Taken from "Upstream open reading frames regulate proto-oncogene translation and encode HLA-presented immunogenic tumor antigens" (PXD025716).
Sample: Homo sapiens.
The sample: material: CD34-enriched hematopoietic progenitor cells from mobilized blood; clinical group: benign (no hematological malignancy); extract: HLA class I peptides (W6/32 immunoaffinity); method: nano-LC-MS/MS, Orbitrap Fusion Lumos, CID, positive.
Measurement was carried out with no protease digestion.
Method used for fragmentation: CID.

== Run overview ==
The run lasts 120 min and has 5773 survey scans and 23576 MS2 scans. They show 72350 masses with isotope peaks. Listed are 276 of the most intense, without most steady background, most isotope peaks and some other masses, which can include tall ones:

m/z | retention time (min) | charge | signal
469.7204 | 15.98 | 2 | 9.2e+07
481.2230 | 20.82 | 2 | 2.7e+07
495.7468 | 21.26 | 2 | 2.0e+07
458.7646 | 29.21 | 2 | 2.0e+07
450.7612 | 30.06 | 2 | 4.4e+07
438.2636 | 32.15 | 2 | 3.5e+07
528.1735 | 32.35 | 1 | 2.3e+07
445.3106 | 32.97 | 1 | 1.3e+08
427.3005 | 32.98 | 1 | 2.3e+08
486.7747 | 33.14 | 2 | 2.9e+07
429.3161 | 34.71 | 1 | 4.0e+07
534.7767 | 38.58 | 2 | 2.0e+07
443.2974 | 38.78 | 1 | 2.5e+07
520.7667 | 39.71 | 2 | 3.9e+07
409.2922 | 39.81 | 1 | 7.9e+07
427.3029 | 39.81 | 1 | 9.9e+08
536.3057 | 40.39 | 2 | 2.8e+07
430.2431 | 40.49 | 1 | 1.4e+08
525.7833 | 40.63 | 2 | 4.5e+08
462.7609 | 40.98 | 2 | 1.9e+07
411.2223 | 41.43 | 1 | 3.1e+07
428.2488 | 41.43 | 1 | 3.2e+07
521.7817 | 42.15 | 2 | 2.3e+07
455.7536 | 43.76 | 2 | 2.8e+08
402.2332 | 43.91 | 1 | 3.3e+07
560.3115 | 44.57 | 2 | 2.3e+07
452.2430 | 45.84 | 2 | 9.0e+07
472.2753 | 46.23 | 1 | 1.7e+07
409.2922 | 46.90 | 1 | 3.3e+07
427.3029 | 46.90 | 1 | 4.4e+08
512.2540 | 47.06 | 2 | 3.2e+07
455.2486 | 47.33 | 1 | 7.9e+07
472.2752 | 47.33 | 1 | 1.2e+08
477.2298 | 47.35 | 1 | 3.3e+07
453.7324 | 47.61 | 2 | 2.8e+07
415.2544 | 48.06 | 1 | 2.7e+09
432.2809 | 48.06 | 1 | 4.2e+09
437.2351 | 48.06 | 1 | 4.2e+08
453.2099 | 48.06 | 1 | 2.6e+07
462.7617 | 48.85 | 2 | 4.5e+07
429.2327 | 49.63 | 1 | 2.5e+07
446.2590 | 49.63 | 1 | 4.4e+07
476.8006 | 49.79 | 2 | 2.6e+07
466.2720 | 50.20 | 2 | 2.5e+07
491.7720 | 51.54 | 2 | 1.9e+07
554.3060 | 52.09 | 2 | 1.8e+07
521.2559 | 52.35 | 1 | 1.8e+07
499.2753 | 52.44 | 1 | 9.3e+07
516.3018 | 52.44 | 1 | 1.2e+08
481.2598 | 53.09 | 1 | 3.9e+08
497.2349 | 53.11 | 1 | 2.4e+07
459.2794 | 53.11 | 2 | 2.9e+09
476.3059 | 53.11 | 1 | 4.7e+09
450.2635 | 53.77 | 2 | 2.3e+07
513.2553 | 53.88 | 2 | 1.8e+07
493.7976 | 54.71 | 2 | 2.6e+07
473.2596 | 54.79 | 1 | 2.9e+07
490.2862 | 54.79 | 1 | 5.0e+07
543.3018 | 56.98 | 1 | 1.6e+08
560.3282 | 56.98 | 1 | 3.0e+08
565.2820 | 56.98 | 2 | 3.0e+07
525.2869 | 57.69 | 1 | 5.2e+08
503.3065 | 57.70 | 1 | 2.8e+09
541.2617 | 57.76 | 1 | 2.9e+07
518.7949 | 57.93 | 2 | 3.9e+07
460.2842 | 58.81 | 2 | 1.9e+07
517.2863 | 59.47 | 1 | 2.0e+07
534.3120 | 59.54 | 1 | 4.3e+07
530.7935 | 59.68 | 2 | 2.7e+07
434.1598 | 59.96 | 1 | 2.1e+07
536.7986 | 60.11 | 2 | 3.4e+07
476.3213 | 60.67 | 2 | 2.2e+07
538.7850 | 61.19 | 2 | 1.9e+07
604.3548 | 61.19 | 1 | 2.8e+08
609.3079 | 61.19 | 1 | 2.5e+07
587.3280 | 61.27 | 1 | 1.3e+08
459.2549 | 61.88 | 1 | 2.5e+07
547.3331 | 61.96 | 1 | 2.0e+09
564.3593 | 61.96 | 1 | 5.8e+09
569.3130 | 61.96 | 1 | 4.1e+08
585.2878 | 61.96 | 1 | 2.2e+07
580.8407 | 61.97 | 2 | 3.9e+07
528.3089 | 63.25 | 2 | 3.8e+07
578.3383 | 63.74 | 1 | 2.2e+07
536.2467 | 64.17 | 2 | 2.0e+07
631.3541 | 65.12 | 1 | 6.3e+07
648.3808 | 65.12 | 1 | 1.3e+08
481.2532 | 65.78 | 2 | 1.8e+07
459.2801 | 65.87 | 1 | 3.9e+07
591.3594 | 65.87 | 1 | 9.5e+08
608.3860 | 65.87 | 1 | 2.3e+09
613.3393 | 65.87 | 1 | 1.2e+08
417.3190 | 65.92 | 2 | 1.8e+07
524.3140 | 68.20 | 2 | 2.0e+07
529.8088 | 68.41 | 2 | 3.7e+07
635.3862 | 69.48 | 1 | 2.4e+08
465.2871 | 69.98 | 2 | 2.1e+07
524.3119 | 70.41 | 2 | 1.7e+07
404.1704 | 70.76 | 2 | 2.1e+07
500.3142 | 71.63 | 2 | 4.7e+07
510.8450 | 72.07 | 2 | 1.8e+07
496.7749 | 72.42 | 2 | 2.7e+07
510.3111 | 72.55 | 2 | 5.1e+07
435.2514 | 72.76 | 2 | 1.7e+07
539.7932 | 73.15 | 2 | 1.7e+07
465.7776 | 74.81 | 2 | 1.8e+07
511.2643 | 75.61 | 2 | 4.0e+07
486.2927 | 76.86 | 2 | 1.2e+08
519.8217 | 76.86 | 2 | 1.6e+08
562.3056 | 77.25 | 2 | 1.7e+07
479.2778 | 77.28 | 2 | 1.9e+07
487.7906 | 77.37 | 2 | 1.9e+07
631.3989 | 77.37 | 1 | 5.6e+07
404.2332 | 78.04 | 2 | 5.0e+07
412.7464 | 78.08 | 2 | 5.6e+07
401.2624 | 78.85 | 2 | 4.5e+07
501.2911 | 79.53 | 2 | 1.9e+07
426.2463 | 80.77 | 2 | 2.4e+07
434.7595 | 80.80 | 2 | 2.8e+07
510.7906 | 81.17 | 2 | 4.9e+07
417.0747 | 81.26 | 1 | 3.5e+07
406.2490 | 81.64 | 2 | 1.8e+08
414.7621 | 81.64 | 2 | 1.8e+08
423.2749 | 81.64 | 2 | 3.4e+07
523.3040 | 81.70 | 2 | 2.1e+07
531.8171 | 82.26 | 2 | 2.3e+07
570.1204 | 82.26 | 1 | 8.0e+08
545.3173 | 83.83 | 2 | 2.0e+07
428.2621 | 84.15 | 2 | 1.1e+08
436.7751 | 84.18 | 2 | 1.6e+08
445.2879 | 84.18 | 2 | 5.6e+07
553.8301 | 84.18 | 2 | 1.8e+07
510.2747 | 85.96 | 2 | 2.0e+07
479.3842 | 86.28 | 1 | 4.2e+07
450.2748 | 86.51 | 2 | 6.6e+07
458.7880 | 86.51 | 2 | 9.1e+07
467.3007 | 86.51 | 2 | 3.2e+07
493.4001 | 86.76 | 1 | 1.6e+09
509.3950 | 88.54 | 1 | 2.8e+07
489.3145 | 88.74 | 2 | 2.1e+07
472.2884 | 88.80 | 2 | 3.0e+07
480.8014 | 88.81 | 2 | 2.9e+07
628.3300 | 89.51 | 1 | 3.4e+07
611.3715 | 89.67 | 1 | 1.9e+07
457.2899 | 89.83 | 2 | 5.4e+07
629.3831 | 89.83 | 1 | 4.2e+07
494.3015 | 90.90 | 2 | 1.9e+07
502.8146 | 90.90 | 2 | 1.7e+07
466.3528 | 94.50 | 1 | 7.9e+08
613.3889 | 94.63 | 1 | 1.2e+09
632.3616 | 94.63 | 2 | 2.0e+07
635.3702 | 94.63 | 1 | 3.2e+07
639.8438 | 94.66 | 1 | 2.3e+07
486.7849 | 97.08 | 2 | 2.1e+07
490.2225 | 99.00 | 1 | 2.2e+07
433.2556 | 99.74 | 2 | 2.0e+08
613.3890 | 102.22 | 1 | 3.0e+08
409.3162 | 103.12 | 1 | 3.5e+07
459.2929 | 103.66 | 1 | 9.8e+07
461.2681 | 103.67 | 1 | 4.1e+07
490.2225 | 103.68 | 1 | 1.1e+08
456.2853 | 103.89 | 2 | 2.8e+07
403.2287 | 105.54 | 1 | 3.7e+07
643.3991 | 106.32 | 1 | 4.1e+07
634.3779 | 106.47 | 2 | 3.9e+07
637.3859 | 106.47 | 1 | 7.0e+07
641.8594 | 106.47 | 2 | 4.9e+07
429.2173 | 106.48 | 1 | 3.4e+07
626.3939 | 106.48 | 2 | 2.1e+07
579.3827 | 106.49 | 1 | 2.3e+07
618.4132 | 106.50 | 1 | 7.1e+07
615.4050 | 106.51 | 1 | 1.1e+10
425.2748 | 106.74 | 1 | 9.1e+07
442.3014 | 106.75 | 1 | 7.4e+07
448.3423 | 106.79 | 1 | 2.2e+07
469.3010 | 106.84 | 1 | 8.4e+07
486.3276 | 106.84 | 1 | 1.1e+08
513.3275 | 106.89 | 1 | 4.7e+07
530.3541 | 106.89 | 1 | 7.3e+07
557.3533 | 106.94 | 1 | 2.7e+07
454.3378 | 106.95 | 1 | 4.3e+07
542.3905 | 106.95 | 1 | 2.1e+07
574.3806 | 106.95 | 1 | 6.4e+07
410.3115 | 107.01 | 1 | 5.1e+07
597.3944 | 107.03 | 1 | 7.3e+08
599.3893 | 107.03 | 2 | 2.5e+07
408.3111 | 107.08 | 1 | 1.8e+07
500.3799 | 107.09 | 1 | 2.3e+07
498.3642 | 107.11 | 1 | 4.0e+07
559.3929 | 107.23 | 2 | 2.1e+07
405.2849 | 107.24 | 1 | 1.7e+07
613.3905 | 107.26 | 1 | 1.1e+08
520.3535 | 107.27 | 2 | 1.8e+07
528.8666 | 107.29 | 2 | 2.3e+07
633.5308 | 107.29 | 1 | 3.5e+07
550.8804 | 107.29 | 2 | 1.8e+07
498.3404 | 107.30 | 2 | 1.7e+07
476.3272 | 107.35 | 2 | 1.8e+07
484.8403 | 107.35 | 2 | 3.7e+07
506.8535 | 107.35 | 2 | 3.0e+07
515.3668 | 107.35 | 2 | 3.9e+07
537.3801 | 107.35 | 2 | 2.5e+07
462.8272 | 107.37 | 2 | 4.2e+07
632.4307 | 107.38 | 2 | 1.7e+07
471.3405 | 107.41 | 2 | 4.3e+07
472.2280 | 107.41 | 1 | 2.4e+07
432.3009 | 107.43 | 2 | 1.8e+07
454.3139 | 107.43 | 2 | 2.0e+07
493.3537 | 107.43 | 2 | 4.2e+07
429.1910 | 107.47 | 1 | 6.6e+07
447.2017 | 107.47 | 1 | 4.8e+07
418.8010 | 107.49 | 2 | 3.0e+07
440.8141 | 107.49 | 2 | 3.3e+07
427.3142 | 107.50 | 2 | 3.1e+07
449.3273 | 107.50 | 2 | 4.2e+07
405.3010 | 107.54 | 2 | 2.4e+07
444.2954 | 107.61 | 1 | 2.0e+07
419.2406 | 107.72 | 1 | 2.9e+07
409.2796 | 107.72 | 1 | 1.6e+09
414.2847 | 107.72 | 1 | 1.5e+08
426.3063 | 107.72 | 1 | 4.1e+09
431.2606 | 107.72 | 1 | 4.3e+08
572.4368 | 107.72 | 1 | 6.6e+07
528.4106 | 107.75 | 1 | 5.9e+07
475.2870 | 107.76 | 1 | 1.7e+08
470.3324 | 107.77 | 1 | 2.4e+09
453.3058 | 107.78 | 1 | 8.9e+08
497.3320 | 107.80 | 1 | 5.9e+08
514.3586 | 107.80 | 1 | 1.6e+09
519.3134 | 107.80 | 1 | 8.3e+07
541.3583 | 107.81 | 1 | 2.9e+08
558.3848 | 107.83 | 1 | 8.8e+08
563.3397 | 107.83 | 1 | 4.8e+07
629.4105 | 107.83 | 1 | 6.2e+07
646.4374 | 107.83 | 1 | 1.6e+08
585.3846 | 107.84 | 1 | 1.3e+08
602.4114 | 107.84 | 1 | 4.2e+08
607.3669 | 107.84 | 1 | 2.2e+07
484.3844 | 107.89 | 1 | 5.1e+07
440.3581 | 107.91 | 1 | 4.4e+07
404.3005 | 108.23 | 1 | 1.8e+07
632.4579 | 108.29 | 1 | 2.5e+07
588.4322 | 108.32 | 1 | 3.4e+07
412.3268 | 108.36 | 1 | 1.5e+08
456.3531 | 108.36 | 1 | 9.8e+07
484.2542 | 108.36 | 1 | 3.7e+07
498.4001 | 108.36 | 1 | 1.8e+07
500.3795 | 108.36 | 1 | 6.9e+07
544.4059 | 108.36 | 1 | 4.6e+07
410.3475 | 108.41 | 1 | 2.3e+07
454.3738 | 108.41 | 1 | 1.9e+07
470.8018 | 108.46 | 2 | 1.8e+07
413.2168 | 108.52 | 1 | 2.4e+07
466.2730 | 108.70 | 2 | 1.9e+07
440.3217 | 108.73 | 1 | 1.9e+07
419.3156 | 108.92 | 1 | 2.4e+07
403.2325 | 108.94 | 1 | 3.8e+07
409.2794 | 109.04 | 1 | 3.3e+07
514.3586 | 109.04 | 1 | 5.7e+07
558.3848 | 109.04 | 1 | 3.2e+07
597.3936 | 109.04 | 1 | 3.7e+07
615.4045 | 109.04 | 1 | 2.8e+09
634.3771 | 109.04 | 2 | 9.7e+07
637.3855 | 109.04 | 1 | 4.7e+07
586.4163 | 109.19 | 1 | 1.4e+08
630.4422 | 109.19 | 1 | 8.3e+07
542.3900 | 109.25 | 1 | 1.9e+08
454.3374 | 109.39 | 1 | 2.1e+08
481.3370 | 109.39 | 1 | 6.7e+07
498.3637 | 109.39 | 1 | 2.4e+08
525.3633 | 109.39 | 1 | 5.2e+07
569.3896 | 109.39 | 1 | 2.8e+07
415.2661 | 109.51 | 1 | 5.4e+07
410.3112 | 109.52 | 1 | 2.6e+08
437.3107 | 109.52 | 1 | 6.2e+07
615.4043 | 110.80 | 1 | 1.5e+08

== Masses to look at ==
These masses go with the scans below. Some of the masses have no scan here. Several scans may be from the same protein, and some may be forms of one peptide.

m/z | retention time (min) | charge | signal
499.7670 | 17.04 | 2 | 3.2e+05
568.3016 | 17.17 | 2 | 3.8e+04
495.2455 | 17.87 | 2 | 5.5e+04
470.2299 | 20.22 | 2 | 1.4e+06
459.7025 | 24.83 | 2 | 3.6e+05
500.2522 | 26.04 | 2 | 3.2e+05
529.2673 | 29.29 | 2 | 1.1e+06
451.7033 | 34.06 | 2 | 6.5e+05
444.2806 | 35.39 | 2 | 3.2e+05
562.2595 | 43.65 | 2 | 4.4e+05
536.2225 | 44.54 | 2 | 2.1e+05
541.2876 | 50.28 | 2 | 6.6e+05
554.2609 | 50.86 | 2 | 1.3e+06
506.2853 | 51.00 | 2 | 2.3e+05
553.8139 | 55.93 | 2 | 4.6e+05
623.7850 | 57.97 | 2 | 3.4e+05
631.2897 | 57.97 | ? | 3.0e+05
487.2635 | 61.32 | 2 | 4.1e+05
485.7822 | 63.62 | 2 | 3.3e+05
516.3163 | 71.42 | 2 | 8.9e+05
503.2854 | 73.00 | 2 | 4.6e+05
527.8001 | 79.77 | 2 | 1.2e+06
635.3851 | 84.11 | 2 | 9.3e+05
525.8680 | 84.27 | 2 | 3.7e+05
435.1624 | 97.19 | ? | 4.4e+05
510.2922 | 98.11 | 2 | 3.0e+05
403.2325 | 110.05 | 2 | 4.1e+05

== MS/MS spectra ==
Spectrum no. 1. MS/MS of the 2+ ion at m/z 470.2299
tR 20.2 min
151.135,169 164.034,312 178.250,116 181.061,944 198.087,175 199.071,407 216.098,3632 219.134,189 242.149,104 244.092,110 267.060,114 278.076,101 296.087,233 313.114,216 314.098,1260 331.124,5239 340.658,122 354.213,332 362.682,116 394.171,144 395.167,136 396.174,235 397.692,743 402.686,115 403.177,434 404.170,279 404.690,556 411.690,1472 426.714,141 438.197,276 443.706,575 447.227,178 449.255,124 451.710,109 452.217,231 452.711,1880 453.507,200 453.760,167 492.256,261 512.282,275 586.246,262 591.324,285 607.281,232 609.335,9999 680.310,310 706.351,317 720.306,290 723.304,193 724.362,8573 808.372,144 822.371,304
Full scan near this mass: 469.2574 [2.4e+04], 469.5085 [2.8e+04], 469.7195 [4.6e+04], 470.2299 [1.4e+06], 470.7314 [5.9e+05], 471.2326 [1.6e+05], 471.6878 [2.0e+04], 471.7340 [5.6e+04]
Labelled peaks: 198.087 b_2-H2O, 199.071 b_2-NH3, 216.098 b_2, 244.092 internal QD, 313.114 b_3-H2O, 314.098 b_3-NH3, 331.124 b_3, 354.213 y_3, 362.682 y_7^2+, 402.686 b_8-H2O^2+, 403.177 b_8-NH3^2+, 411.690 b_8^2+, 426.714 y_8^2+, 492.256 internal PGTHV, 512.282 y_5, 586.246 b_6, 591.324 y_6-H2O, 609.335 y_6, 706.351 y_7-H2O, 723.304 b_7, 724.362 y_7, 822.371 b_8
Best hit: SQDPGTHVV (0.99)
From: Nucleolar protein 11 (NOL11, Q9H8H0)

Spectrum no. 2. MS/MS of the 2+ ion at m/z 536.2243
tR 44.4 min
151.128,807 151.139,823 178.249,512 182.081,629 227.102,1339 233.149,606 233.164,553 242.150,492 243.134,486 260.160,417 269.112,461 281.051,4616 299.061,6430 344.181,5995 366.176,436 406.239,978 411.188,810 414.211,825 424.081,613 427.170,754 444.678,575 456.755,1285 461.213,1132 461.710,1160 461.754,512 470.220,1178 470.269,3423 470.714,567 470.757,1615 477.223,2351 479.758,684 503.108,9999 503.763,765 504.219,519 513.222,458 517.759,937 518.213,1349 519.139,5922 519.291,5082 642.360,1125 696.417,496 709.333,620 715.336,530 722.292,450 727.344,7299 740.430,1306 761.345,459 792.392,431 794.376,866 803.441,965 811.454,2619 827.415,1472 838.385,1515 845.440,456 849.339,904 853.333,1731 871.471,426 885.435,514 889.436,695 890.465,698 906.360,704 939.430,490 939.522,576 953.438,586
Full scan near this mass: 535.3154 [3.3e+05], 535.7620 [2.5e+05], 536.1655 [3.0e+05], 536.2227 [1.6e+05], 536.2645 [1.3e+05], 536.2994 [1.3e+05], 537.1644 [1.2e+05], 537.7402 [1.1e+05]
Labelled peaks: 427.170 y_8^2+, 444.678 b_9-H2O^2+, 722.292 y_7, 849.339 b_8, 853.333 y_8, 906.360 b_9
Best hit: FAMM(ox)HGGTGF (0.85) / FAM(ox)MHGGTGF (0.05)
The fragments leave the site open.
From: Poly(rC)-binding protein 1 (PCBP1, Q15365)

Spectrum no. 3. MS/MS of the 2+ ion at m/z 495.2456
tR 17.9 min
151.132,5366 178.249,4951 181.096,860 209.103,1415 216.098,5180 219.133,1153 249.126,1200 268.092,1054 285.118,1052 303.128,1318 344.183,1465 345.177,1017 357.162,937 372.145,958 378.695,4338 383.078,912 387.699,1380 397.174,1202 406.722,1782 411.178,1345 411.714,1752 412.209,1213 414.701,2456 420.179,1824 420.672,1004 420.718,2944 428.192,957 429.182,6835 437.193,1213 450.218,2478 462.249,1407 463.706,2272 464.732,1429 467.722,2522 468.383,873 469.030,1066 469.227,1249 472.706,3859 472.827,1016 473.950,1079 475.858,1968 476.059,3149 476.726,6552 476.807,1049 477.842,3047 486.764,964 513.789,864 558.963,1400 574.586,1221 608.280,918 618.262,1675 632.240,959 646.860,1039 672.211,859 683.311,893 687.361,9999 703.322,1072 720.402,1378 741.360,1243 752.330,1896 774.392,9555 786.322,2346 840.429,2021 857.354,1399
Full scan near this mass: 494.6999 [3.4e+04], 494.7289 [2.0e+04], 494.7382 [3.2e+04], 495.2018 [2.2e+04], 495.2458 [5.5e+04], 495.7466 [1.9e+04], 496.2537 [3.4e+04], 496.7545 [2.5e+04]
Labelled peaks: 216.098 b_2, 249.126 y_2, 285.118 b_3-H2O, 303.128 b_3, 344.183 y_6^2+, 378.695 y_7-H2O^2+, 387.699 y_7^2+, 411.714 b_8-H2O^2+, 412.209 b_8-NH3^2+, 420.718 b_8^2+, 462.249 y_4, 687.361 y_6, 741.360 b_7, 774.392 y_7, 840.429 b_8
Best hit: SQSPQGRVM (0.99)
From: Poly(rC)-binding protein 1 (PCBP1, Q15365)

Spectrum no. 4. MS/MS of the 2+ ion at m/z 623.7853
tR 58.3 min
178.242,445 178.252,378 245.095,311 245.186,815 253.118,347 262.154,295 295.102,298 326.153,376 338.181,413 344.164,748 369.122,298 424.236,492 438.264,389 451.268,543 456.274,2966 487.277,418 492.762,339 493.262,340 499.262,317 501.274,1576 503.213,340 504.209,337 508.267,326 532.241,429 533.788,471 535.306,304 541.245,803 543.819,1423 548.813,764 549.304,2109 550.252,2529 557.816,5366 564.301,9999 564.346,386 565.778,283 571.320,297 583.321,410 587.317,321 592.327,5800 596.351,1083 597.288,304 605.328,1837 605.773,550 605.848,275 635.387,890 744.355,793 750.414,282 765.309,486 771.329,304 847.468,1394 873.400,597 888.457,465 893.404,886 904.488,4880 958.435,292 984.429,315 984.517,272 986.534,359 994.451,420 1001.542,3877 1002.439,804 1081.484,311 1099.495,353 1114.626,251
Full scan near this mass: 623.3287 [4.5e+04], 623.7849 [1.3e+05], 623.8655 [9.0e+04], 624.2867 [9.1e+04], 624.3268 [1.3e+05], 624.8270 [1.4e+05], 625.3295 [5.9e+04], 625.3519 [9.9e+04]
Labelled peaks: 253.118 y_2, 503.213 b_4, 532.241 b_9-H2O^2+, 541.245 b_9^2+, 550.252 y_9^2+, 597.288 y_5, 744.355 y_6, 765.309 b_6, 873.400 y_7, 893.404 b_7, 984.429 y_8-H2O, 994.451 b_8, 1002.439 y_8, 1081.484 b_9, 1099.495 y_9
Best hit: FPEEFDKTSF (0.90)
From: N-acetylglucosamine-1-phosphotransferase subunits alpha/beta (GNPTAB, Q3T906)
Another precursor seems to contribute: M(ox)PVGPDAILRY, 2+, precursor 624.33. Ions: 245.095 b_2, 338.181 y_2, 344.164 b_3, 451.268 y_3, 635.387 y_5, 750.414 y_6, 847.468 y_7, 904.488 y_8

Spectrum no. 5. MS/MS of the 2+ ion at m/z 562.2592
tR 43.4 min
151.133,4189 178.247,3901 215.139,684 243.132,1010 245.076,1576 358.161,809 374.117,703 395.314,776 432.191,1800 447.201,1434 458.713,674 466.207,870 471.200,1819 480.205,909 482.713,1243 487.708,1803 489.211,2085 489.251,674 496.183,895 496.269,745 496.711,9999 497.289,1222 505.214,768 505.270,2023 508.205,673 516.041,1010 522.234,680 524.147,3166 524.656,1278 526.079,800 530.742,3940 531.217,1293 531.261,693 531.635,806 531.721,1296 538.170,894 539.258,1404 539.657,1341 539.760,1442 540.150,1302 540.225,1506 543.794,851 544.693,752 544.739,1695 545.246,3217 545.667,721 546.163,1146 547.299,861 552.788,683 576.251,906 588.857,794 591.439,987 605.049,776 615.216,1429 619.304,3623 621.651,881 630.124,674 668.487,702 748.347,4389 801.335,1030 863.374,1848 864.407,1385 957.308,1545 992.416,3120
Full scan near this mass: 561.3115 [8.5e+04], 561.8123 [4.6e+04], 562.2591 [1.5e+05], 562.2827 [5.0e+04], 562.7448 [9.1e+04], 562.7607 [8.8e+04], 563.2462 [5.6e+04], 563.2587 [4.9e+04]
Labelled peaks: 243.132 y_2-H2O, 358.161 y_3-H2O, 374.117 internal EDE, 432.191 b_7^2+, 487.708 b_8-H2O^2+, 496.711 b_8^2+, 505.214 y_4, 576.251 y_5, 619.304 b_5, 748.347 b_6, 863.374 b_7, 992.416 b_8
Best hit: MRM(ox)LAEDEL (0.50) / M(ox)RMLAEDEL (0.45)
The fragments leave the site open.
From: ADP-ribosylation factor 3 (ARF3, P61204) (or a close relative)

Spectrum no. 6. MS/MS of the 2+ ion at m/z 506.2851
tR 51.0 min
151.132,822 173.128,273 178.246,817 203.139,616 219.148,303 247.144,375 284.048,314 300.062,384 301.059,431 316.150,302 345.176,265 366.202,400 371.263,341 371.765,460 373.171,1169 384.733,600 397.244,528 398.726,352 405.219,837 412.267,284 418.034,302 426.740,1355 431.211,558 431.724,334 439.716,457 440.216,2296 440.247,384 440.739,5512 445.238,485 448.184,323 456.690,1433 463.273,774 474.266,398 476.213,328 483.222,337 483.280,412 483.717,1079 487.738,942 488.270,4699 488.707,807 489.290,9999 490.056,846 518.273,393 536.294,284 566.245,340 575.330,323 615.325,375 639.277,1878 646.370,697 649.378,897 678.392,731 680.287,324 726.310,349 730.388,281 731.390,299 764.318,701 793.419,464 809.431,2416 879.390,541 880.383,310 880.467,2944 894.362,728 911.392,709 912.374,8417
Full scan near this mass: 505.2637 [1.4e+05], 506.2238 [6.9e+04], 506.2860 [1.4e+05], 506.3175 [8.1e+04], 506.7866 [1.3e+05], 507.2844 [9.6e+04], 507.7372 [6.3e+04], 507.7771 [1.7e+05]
Labelled peaks: 203.139 y_2, 366.202 y_3, 405.219 b_7^2+, 412.267 b_4, 440.739 b_8^2+, 575.330 b_5, 646.370 b_6, 809.431 b_7, 880.467 b_8
Best hit: ARAIYAYAL (0.99)
From: Pre-mRNA-processing factor 6 (PRPF6, O94906)

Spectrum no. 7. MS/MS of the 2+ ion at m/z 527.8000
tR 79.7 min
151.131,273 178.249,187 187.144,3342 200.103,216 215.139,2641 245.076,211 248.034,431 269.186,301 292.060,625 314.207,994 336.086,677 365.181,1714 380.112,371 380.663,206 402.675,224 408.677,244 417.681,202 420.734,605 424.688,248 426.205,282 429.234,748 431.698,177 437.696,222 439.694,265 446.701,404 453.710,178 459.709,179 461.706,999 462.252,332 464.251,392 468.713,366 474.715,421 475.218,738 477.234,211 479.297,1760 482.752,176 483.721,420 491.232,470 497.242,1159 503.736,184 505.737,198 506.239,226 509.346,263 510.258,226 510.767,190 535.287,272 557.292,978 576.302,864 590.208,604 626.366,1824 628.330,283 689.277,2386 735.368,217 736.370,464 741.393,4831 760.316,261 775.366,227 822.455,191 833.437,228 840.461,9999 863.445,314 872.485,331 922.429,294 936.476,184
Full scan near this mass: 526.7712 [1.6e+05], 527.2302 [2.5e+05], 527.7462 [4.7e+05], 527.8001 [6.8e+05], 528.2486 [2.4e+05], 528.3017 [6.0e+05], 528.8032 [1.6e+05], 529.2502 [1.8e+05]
Labelled peaks: 187.144 a_2, 215.139 b_2, 314.207 b_3, 420.734 y_7^2+, 429.234 b_4, 462.252 b_8^2+, 479.297 y_4, 576.302 b_5, 626.366 y_5, 741.393 y_6, 822.455 y_7-H2O, 840.461 y_7
Best hit: TLVDFPLHL (0.99)
From: MAP kinase-activating death domain protein (MADD, Q8WXG6)

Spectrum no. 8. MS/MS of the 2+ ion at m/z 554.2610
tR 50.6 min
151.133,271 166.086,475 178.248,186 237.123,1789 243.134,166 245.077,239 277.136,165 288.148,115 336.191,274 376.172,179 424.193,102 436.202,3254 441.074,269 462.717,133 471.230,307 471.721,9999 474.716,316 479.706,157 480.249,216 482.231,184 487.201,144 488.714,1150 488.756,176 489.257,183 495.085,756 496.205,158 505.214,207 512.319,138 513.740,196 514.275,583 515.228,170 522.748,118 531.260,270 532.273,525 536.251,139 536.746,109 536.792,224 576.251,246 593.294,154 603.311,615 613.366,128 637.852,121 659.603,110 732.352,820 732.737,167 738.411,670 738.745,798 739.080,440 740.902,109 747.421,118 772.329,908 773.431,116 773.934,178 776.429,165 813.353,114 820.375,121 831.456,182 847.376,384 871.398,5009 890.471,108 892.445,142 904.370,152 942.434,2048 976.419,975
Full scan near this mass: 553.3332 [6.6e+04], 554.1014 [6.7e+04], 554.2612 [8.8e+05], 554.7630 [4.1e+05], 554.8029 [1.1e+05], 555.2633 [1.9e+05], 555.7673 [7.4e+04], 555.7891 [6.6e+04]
Labelled peaks: 243.134 y_2-H2O, 288.148 b_2, 376.172 y_3, 424.193 b_7^2+, 479.706 b_8-H2O^2+, 487.201 y_4-H2O, 488.714 b_8^2+, 505.214 y_4, 532.273 b_4, 576.251 y_5, 603.311 b_5, 732.352 b_6, 820.375 y_7, 847.376 b_7, 976.419 b_8
Best hit: MRMLAEDEL (0.99)
From: ADP-ribosylation factor 3 (ARF3, P61204) (or a close relative)
Another precursor seems to contribute: M(ox)PAAQEGAVAF, 2+, precursor 554.26. Ions: 166.086 y_1, 237.123 y_2, 336.191 y_3, 515.228 b_5, 593.294 y_6, 772.329 b_8, 871.398 b_9, 942.434 b_10

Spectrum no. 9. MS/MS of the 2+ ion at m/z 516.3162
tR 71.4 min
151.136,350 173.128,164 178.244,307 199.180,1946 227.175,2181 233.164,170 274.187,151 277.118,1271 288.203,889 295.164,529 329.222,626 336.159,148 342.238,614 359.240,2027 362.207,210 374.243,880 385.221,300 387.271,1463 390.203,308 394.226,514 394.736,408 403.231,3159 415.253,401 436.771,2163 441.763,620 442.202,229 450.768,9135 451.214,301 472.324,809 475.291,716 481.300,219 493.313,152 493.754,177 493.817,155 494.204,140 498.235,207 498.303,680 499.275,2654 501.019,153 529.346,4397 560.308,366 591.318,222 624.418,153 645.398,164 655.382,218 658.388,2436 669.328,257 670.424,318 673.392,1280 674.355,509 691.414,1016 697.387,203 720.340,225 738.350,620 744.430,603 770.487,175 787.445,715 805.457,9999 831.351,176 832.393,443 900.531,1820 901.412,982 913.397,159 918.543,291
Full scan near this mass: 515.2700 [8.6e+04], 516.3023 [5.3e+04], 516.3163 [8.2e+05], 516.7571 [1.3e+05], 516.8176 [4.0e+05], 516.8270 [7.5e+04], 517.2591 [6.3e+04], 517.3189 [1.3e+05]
Labelled peaks: 199.180 a_2, 227.175 b_2, 277.118 internal FE, 288.203 y_2, 359.240 y_3, 374.243 b_3, 390.203 internal LFE, 394.226 y_7-H2O^2+, 403.231 y_7^2+, 441.763 b_8-H2O^2+, 450.768 b_8^2+, 472.324 y_4, 529.346 y_5, 560.308 b_5, 645.398 a_6, 655.382 b_6-H2O, 658.388 y_6, 673.392 b_6, 744.430 b_7, 787.445 y_7-H2O, 805.457 y_7, 900.531 b_8, 918.543 y_8
Best hit: LLFEGIARI (0.99)
From: Conserved oligomeric Golgi complex subunit 4 (COG4, Q9H9E3)
Another precursor seems to contribute: TVYGGLM(ox)YI, 2+, precursor 516.76. Ions: 295.164 y_2, 442.202 y_3, 591.318 b_6, 669.328 y_6, 738.350 b_7, 832.393 y_7, 901.412 b_8

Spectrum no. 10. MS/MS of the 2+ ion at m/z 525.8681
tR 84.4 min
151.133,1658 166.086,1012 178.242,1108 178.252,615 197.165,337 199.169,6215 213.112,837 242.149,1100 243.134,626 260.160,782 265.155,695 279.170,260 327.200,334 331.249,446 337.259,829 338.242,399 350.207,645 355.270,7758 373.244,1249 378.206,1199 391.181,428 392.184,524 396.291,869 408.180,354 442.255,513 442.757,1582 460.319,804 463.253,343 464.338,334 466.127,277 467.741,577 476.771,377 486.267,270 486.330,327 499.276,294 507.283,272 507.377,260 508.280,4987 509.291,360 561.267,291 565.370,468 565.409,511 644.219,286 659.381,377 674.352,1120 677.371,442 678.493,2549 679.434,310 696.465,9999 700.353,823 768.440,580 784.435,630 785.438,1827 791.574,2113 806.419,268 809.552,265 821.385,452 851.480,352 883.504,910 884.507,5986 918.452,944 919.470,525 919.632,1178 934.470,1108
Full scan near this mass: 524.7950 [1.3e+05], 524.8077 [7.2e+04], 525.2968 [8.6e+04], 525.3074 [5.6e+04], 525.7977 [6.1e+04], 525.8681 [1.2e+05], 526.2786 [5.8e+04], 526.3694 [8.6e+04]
Labelled peaks: 242.149 y_2-H2O, 243.134 y_2-NH3, 260.160 y_2, 337.259 b_3-H2O, 338.242 b_3-NH3, 355.270 b_3, 373.244 y_3, 396.291 b_7^2+, 460.319 b_8^2+, 486.330 y_4, 565.370 internal PLLLQ, 565.409 b_5, 678.493 b_6, 679.434 y_6-NH3, 696.465 y_6, 791.574 b_7, 809.552 y_7, 919.632 b_8
Best hit: KLIPLLLQL (0.99)
From: BOS complex subunit NOMO2 (NOMO2, Q5JPE7) (or a close relative)

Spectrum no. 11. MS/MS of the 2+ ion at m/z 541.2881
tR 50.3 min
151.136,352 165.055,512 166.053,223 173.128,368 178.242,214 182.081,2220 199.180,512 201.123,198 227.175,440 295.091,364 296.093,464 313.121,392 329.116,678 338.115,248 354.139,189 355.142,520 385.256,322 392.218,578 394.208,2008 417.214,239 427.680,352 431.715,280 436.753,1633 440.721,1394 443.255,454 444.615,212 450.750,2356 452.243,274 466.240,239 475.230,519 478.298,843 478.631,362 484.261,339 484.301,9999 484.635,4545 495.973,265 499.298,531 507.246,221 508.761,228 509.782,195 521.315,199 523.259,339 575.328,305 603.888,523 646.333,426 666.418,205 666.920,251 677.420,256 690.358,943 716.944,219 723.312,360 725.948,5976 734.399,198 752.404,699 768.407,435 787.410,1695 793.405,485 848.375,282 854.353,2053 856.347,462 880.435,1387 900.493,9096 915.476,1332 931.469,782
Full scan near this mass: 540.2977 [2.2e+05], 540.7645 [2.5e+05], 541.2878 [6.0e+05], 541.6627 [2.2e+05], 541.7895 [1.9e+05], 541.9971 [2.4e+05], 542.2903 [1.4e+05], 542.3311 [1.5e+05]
Labelled peaks: 182.081 y_1, 392.218 y_3, 394.208 b_7^2+, 450.750 b_8^2+, 507.246 y_4, 575.328 b_5, 690.358 b_6, 787.410 b_7, 900.493 b_8
Best hit: HPILNDPIY (0.99)
From: Pseudouridylate synthase RPUSD2 (RPUSD2, Q8IZ73)

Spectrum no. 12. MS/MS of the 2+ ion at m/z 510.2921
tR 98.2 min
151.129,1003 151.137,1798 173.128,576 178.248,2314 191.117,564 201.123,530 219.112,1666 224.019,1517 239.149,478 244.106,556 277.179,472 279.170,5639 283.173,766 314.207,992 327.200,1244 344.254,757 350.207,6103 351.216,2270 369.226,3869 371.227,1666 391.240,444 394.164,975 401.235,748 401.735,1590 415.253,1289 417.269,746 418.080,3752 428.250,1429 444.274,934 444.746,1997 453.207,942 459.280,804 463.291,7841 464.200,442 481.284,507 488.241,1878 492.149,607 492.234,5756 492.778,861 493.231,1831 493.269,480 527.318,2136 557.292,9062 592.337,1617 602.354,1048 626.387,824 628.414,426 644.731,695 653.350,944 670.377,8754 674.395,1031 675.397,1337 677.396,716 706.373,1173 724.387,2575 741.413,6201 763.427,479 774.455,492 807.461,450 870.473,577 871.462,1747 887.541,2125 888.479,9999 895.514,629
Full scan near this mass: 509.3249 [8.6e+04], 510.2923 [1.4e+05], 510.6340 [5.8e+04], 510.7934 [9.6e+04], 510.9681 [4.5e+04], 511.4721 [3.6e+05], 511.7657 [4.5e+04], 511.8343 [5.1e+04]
Labelled peaks: 173.128 a_2, 191.117 internal AF-CO, 201.123 b_2, 219.112 internal AF, 279.170 y_2, 314.207 b_3, 350.207 y_3, 428.250 b_4, 463.291 y_4, 557.292 b_5, 592.337 y_5, 653.350 b_6-NH3, 670.377 b_6, 706.373 y_6, 724.387 b_7-NH3, 741.413 b_7, 870.473 b_8-H2O, 871.462 b_8-NH3, 888.479 b_8
Best hit: SLLNEIAFL (0.99)
From: MAX gene-associated protein (MGA, Q8IWI9)

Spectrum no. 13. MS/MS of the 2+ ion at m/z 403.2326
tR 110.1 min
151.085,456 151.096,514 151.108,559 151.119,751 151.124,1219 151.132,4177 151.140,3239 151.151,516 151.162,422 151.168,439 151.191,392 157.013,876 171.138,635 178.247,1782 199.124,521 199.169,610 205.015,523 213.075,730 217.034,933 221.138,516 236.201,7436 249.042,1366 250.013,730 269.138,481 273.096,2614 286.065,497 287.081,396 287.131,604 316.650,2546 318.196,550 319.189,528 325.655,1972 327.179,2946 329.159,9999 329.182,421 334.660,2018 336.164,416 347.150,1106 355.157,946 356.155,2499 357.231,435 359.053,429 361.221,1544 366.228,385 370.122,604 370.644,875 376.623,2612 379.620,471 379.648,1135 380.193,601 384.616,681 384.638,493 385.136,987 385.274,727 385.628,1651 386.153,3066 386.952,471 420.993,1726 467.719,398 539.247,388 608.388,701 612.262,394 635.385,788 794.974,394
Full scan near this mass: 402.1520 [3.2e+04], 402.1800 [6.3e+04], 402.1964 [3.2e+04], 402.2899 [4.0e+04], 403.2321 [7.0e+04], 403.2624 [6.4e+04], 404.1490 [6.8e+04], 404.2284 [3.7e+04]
Labelled peaks: no assignments
Best hit: none found

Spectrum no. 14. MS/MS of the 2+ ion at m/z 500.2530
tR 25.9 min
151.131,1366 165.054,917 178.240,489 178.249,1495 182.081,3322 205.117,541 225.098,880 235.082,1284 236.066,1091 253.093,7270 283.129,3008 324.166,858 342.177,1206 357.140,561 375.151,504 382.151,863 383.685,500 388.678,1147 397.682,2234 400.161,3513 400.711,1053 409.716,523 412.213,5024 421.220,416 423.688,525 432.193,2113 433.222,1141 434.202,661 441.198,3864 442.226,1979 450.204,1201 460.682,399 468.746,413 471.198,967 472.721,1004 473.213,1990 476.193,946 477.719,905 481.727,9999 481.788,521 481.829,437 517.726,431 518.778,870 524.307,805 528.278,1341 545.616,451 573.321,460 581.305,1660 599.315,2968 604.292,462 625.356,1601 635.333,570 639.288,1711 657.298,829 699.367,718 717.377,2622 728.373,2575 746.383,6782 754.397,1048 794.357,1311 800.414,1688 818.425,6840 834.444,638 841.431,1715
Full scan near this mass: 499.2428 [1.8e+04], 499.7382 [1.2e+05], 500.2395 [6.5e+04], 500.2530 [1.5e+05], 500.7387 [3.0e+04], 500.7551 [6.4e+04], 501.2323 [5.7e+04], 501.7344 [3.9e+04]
Labelled peaks: 182.081 y_1, 283.129 y_2, 357.140 b_4-H2O, 375.151 b_4, 400.711 b_8-H2O^2+, 409.716 b_8^2+, 412.213 y_7-H2O^2+, 421.220 y_7^2+, 476.193 b_5, 524.307 y_4, 604.292 b_6, 625.356 y_5, 699.367 b_7-H2O, 717.377 b_7, 754.397 y_6, 800.414 b_8-H2O, 818.425 b_8, 841.431 y_7
Best hit: TGSETKITY (0.99)
From: MAX gene-associated protein (MGA, Q8IWI9)
Another precursor seems to contribute: DHFASVHSV, 2+, precursor 499.74. Ions: 205.117 y_2, 253.093 b_2, 342.177 y_3, 400.161 b_3, 471.198 b_4, 528.278 y_5, 599.315 y_6, 657.298 b_6, 746.383 y_7, 794.357 b_7

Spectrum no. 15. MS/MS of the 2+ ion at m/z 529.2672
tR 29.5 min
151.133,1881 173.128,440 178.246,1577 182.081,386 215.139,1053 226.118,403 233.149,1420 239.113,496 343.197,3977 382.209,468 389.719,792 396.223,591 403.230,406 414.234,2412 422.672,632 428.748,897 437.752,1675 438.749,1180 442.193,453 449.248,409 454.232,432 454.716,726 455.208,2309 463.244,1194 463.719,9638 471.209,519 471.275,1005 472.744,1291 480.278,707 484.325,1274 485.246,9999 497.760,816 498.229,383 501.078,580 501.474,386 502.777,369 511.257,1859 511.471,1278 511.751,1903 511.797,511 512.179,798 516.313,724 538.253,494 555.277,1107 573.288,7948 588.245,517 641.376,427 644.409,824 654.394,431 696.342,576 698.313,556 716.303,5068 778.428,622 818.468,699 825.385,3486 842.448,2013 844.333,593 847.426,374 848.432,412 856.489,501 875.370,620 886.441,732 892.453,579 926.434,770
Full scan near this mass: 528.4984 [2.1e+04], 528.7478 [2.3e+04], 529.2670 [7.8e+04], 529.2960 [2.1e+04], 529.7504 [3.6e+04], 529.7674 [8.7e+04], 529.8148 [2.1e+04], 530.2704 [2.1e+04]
Labelled peaks: 215.139 y_2-H2O, 233.149 y_2, 442.193 internal PNET, 454.716 b_8-H2O^2+, 455.208 b_8-NH3^2+, 463.244 y_8-H2O^2+, 463.719 b_8^2+, 485.246 b_4, 555.277 y_5-H2O, 573.288 y_5, 696.342 b_6, 825.385 b_7, 926.434 b_8
Best hit: NRDVPNETL (0.99)
From: Importin-7 (IPO7, O95373)

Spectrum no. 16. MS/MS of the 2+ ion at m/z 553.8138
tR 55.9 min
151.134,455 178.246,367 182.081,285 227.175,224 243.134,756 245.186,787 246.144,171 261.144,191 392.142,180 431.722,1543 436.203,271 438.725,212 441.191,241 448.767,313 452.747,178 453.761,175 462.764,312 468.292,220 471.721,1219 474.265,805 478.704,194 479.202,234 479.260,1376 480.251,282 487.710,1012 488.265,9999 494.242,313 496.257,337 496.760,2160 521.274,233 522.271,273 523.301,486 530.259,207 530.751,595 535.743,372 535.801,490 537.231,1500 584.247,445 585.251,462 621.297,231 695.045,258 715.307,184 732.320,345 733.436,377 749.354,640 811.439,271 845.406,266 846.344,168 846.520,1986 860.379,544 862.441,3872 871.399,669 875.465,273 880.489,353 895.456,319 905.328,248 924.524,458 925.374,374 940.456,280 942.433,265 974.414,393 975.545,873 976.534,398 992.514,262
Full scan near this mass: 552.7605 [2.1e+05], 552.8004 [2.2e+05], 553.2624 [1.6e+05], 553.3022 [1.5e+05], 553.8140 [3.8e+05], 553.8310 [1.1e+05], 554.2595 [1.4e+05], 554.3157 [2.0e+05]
Labelled peaks: 227.175 y_2-H2O, 245.186 y_2, 431.722 b_7^2+, 479.260 b_8-H2O^2+, 488.265 b_8^2+, 621.297 b_5, 732.320 b_6-NH3, 749.354 b_6, 845.406 b_7-NH3, 862.441 b_7
Best hit: TRAEYQILL (0.99)
From: CDP-diacylglycerol--glycerol-3-phosphate 3-phosphatidyltransferase, mitochondrial (PGS1, Q32NB8)

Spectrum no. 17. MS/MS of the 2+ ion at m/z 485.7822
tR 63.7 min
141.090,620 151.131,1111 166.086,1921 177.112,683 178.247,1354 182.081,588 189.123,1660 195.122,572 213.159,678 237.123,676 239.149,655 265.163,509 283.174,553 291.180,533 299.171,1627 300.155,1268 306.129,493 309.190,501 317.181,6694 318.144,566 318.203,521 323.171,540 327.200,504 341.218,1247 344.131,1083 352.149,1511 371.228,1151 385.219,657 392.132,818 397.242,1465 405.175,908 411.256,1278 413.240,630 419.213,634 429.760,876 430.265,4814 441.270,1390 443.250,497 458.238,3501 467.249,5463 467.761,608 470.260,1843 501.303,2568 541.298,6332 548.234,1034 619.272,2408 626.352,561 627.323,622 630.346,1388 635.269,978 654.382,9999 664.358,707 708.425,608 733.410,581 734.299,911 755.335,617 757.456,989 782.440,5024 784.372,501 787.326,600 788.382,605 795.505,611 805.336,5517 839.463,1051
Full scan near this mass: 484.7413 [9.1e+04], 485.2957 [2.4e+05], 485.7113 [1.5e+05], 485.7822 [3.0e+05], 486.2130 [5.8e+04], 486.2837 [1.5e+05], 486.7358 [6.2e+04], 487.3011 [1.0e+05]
Labelled peaks: 189.123 y_2, 213.159 b_2, 299.171 y_3-H2O, 300.155 y_3-NH3, 317.181 y_3, 341.218 b_3, 413.240 y_4-NH3, 430.265 y_4, 470.260 b_4, 501.303 y_5, 541.298 b_5, 630.346 y_6, 654.382 b_6, 782.440 b_7, 839.463 b_8
Best hit: VLQEALQGL (0.99)
From: Tyrosine-protein kinase Fes/Fps (FES, P07332)
Another precursor seems to contribute: TSFPDADAF, 2+, precursor 485.71. Ions: 166.086 y_1, 237.123 y_2, 352.149 y_3, 548.234 b_5, 619.272 b_6, 635.269 y_6, 734.299 b_7, 805.336 b_8

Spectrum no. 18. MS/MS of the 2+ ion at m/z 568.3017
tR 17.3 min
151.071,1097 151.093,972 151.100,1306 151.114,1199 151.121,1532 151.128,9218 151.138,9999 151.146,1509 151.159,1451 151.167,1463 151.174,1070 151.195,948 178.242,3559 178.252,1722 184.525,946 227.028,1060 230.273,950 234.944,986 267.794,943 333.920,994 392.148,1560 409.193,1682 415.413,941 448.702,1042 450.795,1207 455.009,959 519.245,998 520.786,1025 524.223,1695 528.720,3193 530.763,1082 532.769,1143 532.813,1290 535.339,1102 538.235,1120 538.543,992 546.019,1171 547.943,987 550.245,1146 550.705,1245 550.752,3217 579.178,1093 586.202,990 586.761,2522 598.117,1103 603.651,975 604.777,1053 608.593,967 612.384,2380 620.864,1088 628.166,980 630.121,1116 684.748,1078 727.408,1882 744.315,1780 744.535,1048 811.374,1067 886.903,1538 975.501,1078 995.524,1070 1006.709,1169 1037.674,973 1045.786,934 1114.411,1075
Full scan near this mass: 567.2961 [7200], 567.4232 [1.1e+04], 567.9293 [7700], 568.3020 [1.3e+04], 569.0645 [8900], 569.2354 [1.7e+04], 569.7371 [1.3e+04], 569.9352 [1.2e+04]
Labelled peaks: 409.193 b_3, 524.223 b_4, 612.384 y_5, 727.408 y_6
Best hit: RHDDRPQVL (0.85)
From: Cullin-7 (CUL7, Q14999)

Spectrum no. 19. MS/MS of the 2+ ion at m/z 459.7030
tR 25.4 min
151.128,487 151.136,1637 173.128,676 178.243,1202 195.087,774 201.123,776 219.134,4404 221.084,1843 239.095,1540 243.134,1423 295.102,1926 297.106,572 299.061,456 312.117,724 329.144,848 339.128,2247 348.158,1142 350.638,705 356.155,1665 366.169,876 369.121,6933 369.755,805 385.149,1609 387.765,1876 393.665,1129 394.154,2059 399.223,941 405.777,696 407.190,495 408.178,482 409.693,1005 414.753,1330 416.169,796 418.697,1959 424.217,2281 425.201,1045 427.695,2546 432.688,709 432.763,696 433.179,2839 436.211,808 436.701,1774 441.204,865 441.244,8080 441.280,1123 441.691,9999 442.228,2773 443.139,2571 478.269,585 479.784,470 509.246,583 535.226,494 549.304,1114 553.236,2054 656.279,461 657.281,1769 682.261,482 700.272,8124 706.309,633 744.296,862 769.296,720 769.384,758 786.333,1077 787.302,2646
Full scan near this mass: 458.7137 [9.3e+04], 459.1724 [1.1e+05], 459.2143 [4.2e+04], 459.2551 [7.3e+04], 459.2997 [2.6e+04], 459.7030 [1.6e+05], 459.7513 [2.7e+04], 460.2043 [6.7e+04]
Labelled peaks: 195.087 b_2, 201.123 y_2-H2O, 219.134 y_2, 348.158 y_3-H2O, 350.638 b_7^2+, 366.169 y_3, 385.149 b_8-H2O^2+, 394.154 b_8^2+, 535.226 b_6-H2O, 553.236 b_6, 682.261 b_7-H2O, 700.272 b_7, 706.309 y_7-H2O, 769.296 b_8-H2O, 787.302 b_8
Best hit: GHSGDVM(ox)SL (0.99)
From: Guanine nucleotide-binding protein G(I)/G(S)/G(T) subunit beta-2 (GNB2, P62879) (or a close relative)

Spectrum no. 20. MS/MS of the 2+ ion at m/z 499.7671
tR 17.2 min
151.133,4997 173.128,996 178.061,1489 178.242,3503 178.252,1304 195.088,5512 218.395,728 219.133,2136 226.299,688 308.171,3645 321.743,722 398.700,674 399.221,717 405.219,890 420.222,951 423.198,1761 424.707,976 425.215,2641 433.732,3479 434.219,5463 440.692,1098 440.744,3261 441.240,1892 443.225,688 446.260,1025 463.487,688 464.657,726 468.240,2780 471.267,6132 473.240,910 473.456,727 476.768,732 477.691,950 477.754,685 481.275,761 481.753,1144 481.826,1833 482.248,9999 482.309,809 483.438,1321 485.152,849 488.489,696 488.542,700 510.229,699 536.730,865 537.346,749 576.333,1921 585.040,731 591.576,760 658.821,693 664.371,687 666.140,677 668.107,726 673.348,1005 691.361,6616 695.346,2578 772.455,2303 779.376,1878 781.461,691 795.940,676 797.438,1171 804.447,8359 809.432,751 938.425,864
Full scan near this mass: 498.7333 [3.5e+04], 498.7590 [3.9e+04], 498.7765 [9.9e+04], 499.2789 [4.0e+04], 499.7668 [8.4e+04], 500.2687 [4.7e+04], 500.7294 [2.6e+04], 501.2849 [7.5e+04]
Labelled peaks: 195.088 b_2, 308.171 b_3, 398.700 b_8^2+, 423.198 b_4, 425.215 b_9-H2O^2+, 434.219 b_9^2+, 510.229 b_5, 576.333 y_6, 673.348 y_7-H2O, 691.361 y_7, 695.346 b_7, 804.447 y_8
Best hit: GHIDSGKTAL (0.99)
From: Selenocysteine-specific elongation factor (EEFSEC, P57772)

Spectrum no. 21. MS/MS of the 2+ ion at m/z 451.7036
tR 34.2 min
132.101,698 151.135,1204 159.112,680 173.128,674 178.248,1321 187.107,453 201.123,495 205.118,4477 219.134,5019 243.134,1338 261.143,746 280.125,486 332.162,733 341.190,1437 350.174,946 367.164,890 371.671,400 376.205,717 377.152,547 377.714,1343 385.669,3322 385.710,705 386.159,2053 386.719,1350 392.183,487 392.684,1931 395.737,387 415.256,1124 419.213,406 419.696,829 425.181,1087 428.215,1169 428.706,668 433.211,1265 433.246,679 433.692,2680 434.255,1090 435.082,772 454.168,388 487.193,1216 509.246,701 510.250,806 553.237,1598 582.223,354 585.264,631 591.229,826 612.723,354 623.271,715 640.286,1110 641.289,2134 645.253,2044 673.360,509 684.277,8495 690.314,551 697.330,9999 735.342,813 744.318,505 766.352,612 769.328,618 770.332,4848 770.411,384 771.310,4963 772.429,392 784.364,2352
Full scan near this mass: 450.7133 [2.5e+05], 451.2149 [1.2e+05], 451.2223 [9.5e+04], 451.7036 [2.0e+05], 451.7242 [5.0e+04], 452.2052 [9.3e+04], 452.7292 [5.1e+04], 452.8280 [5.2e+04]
Against scan 19, this peptide measures about 16.00 Da lighter. Shared peaks include that scan's b_6 and y_2. Moved by the same mass, divided by the ion's charge: scan 19's b_7 to 684.277, b_8 to 771.310, b_8^2+ to 386.159, y_3 to 350.174.
Labelled peaks: 132.101 y_1, 201.123 y_2-H2O, 219.134 y_2, 332.162 y_3-H2O, 350.174 y_3, 377.152 b_8-H2O^2+, 386.159 b_8^2+, 454.168 b_5, 553.237 b_6, 684.277 b_7, 690.314 y_7-H2O, 771.310 b_8
Best hit: GHSGDVMSL (0.99)
From: Guanine nucleotide-binding protein G(I)/G(S)/G(T) subunit beta-2 (GNB2, P62879) (or a close relative)

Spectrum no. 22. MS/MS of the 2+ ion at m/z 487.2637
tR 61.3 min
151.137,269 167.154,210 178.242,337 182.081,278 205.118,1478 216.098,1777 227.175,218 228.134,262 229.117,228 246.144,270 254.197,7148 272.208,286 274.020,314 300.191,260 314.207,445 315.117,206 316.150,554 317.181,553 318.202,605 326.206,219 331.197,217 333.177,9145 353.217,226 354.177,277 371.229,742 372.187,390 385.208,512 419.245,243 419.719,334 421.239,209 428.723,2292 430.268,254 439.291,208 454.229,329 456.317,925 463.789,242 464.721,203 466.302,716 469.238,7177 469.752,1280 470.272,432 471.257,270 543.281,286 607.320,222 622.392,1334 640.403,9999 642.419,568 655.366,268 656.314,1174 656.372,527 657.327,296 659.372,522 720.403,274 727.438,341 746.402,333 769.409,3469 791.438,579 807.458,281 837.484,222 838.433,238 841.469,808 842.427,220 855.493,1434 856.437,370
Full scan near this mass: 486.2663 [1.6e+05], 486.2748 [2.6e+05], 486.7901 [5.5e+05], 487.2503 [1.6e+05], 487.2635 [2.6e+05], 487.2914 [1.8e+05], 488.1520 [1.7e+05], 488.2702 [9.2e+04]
Labelled peaks: 205.118 y_2, 300.191 y_3-H2O, 318.202 y_3, 769.409 b_7, 838.433 b_8-H2O, 856.437 b_8
Best hit: ELEGLNISV (0.75) / GEQLDILSV (0.10)
The fragments do not clearly separate these candidates.
From: Putative rhophilin-2-like protein RHPN2P1 (RHPN2P1, A8MT19) (or a close relative), if the peptide is right

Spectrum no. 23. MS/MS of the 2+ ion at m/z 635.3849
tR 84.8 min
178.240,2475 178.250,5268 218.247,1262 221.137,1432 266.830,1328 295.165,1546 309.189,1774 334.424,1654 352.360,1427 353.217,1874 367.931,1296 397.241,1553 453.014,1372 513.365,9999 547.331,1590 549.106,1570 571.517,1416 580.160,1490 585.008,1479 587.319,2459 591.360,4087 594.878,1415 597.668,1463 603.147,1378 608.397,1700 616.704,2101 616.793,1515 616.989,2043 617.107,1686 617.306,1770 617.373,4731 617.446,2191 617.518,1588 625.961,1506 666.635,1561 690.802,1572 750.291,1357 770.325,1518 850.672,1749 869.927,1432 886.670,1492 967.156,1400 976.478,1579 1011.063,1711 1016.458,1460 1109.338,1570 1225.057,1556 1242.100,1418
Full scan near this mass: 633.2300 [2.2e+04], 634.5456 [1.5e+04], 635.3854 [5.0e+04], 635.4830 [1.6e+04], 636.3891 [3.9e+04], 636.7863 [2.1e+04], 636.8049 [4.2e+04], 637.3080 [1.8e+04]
Labelled peaks: no assignments
Best hit: not identified

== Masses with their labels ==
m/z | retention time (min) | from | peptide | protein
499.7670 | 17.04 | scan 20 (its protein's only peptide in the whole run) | GHIDSGKTAL | EEFSEC (rests on one peptide)
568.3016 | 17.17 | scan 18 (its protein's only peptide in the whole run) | RHDDRPQVL | CUL7 (rests on one peptide)
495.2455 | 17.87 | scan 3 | SQSPQGRVM | PCBP1
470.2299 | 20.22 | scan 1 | SQDPGTHVV | NOL11
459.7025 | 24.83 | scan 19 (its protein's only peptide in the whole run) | GHSGDVM(ox)SL | GNB2 (or a close relative) (rests on one peptide)
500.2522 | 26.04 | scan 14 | TGSETKITY | MGA
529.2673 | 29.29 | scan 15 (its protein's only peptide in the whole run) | NRDVPNETL | IPO7 (rests on one peptide)
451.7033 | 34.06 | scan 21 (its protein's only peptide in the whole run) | GHSGDVMSL | GNB2 (or a close relative) (rests on one peptide)
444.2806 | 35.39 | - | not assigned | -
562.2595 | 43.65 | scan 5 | MRM(ox)LAEDEL (site uncertain) | ARF3 (or a close relative)
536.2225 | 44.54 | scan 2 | FAMM(ox)HGGTGF (site uncertain) | PCBP1
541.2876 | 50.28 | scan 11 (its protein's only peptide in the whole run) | HPILNDPIY | RPUSD2 (rests on one peptide)
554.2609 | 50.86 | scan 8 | MRMLAEDEL | ARF3 (or a close relative)
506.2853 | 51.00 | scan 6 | ARAIYAYAL | PRPF6
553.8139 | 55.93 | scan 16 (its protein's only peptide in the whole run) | TRAEYQILL | PGS1 (rests on one peptide)
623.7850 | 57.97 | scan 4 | FPEEFDKTSF | GNPTAB
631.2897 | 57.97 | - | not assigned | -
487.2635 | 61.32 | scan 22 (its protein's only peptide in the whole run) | ELEGLNISV (uncertain) | RHPN2P1 (or a close relative), if the peptide is right (rests on one peptide)
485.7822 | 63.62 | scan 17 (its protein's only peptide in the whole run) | VLQEALQGL | FES (rests on one peptide)
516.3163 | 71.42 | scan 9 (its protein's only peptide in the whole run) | LLFEGIARI | COG4 (rests on one peptide)
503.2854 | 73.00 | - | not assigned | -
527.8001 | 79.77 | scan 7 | TLVDFPLHL | MADD
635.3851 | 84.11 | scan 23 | not assigned | -
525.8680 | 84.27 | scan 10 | KLIPLLLQL | NOMO2 (or a close relative)
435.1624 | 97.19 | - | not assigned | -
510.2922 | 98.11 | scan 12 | SLLNEIAFL | MGA
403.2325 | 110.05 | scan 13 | not assigned | -

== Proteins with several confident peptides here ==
- Scans 2 and 3: 2 peptides of Poly(rC)-binding protein 1 (PCBP1, Q15365). These scans cover residues 171-179 and 248-257 of its 356 residues.
- Scans 12 and 14: 2 peptides of MAX gene-associated protein (MGA, Q8IWI9). These scans cover residues 1916-1924 and 2825-2833 of its 3065 residues.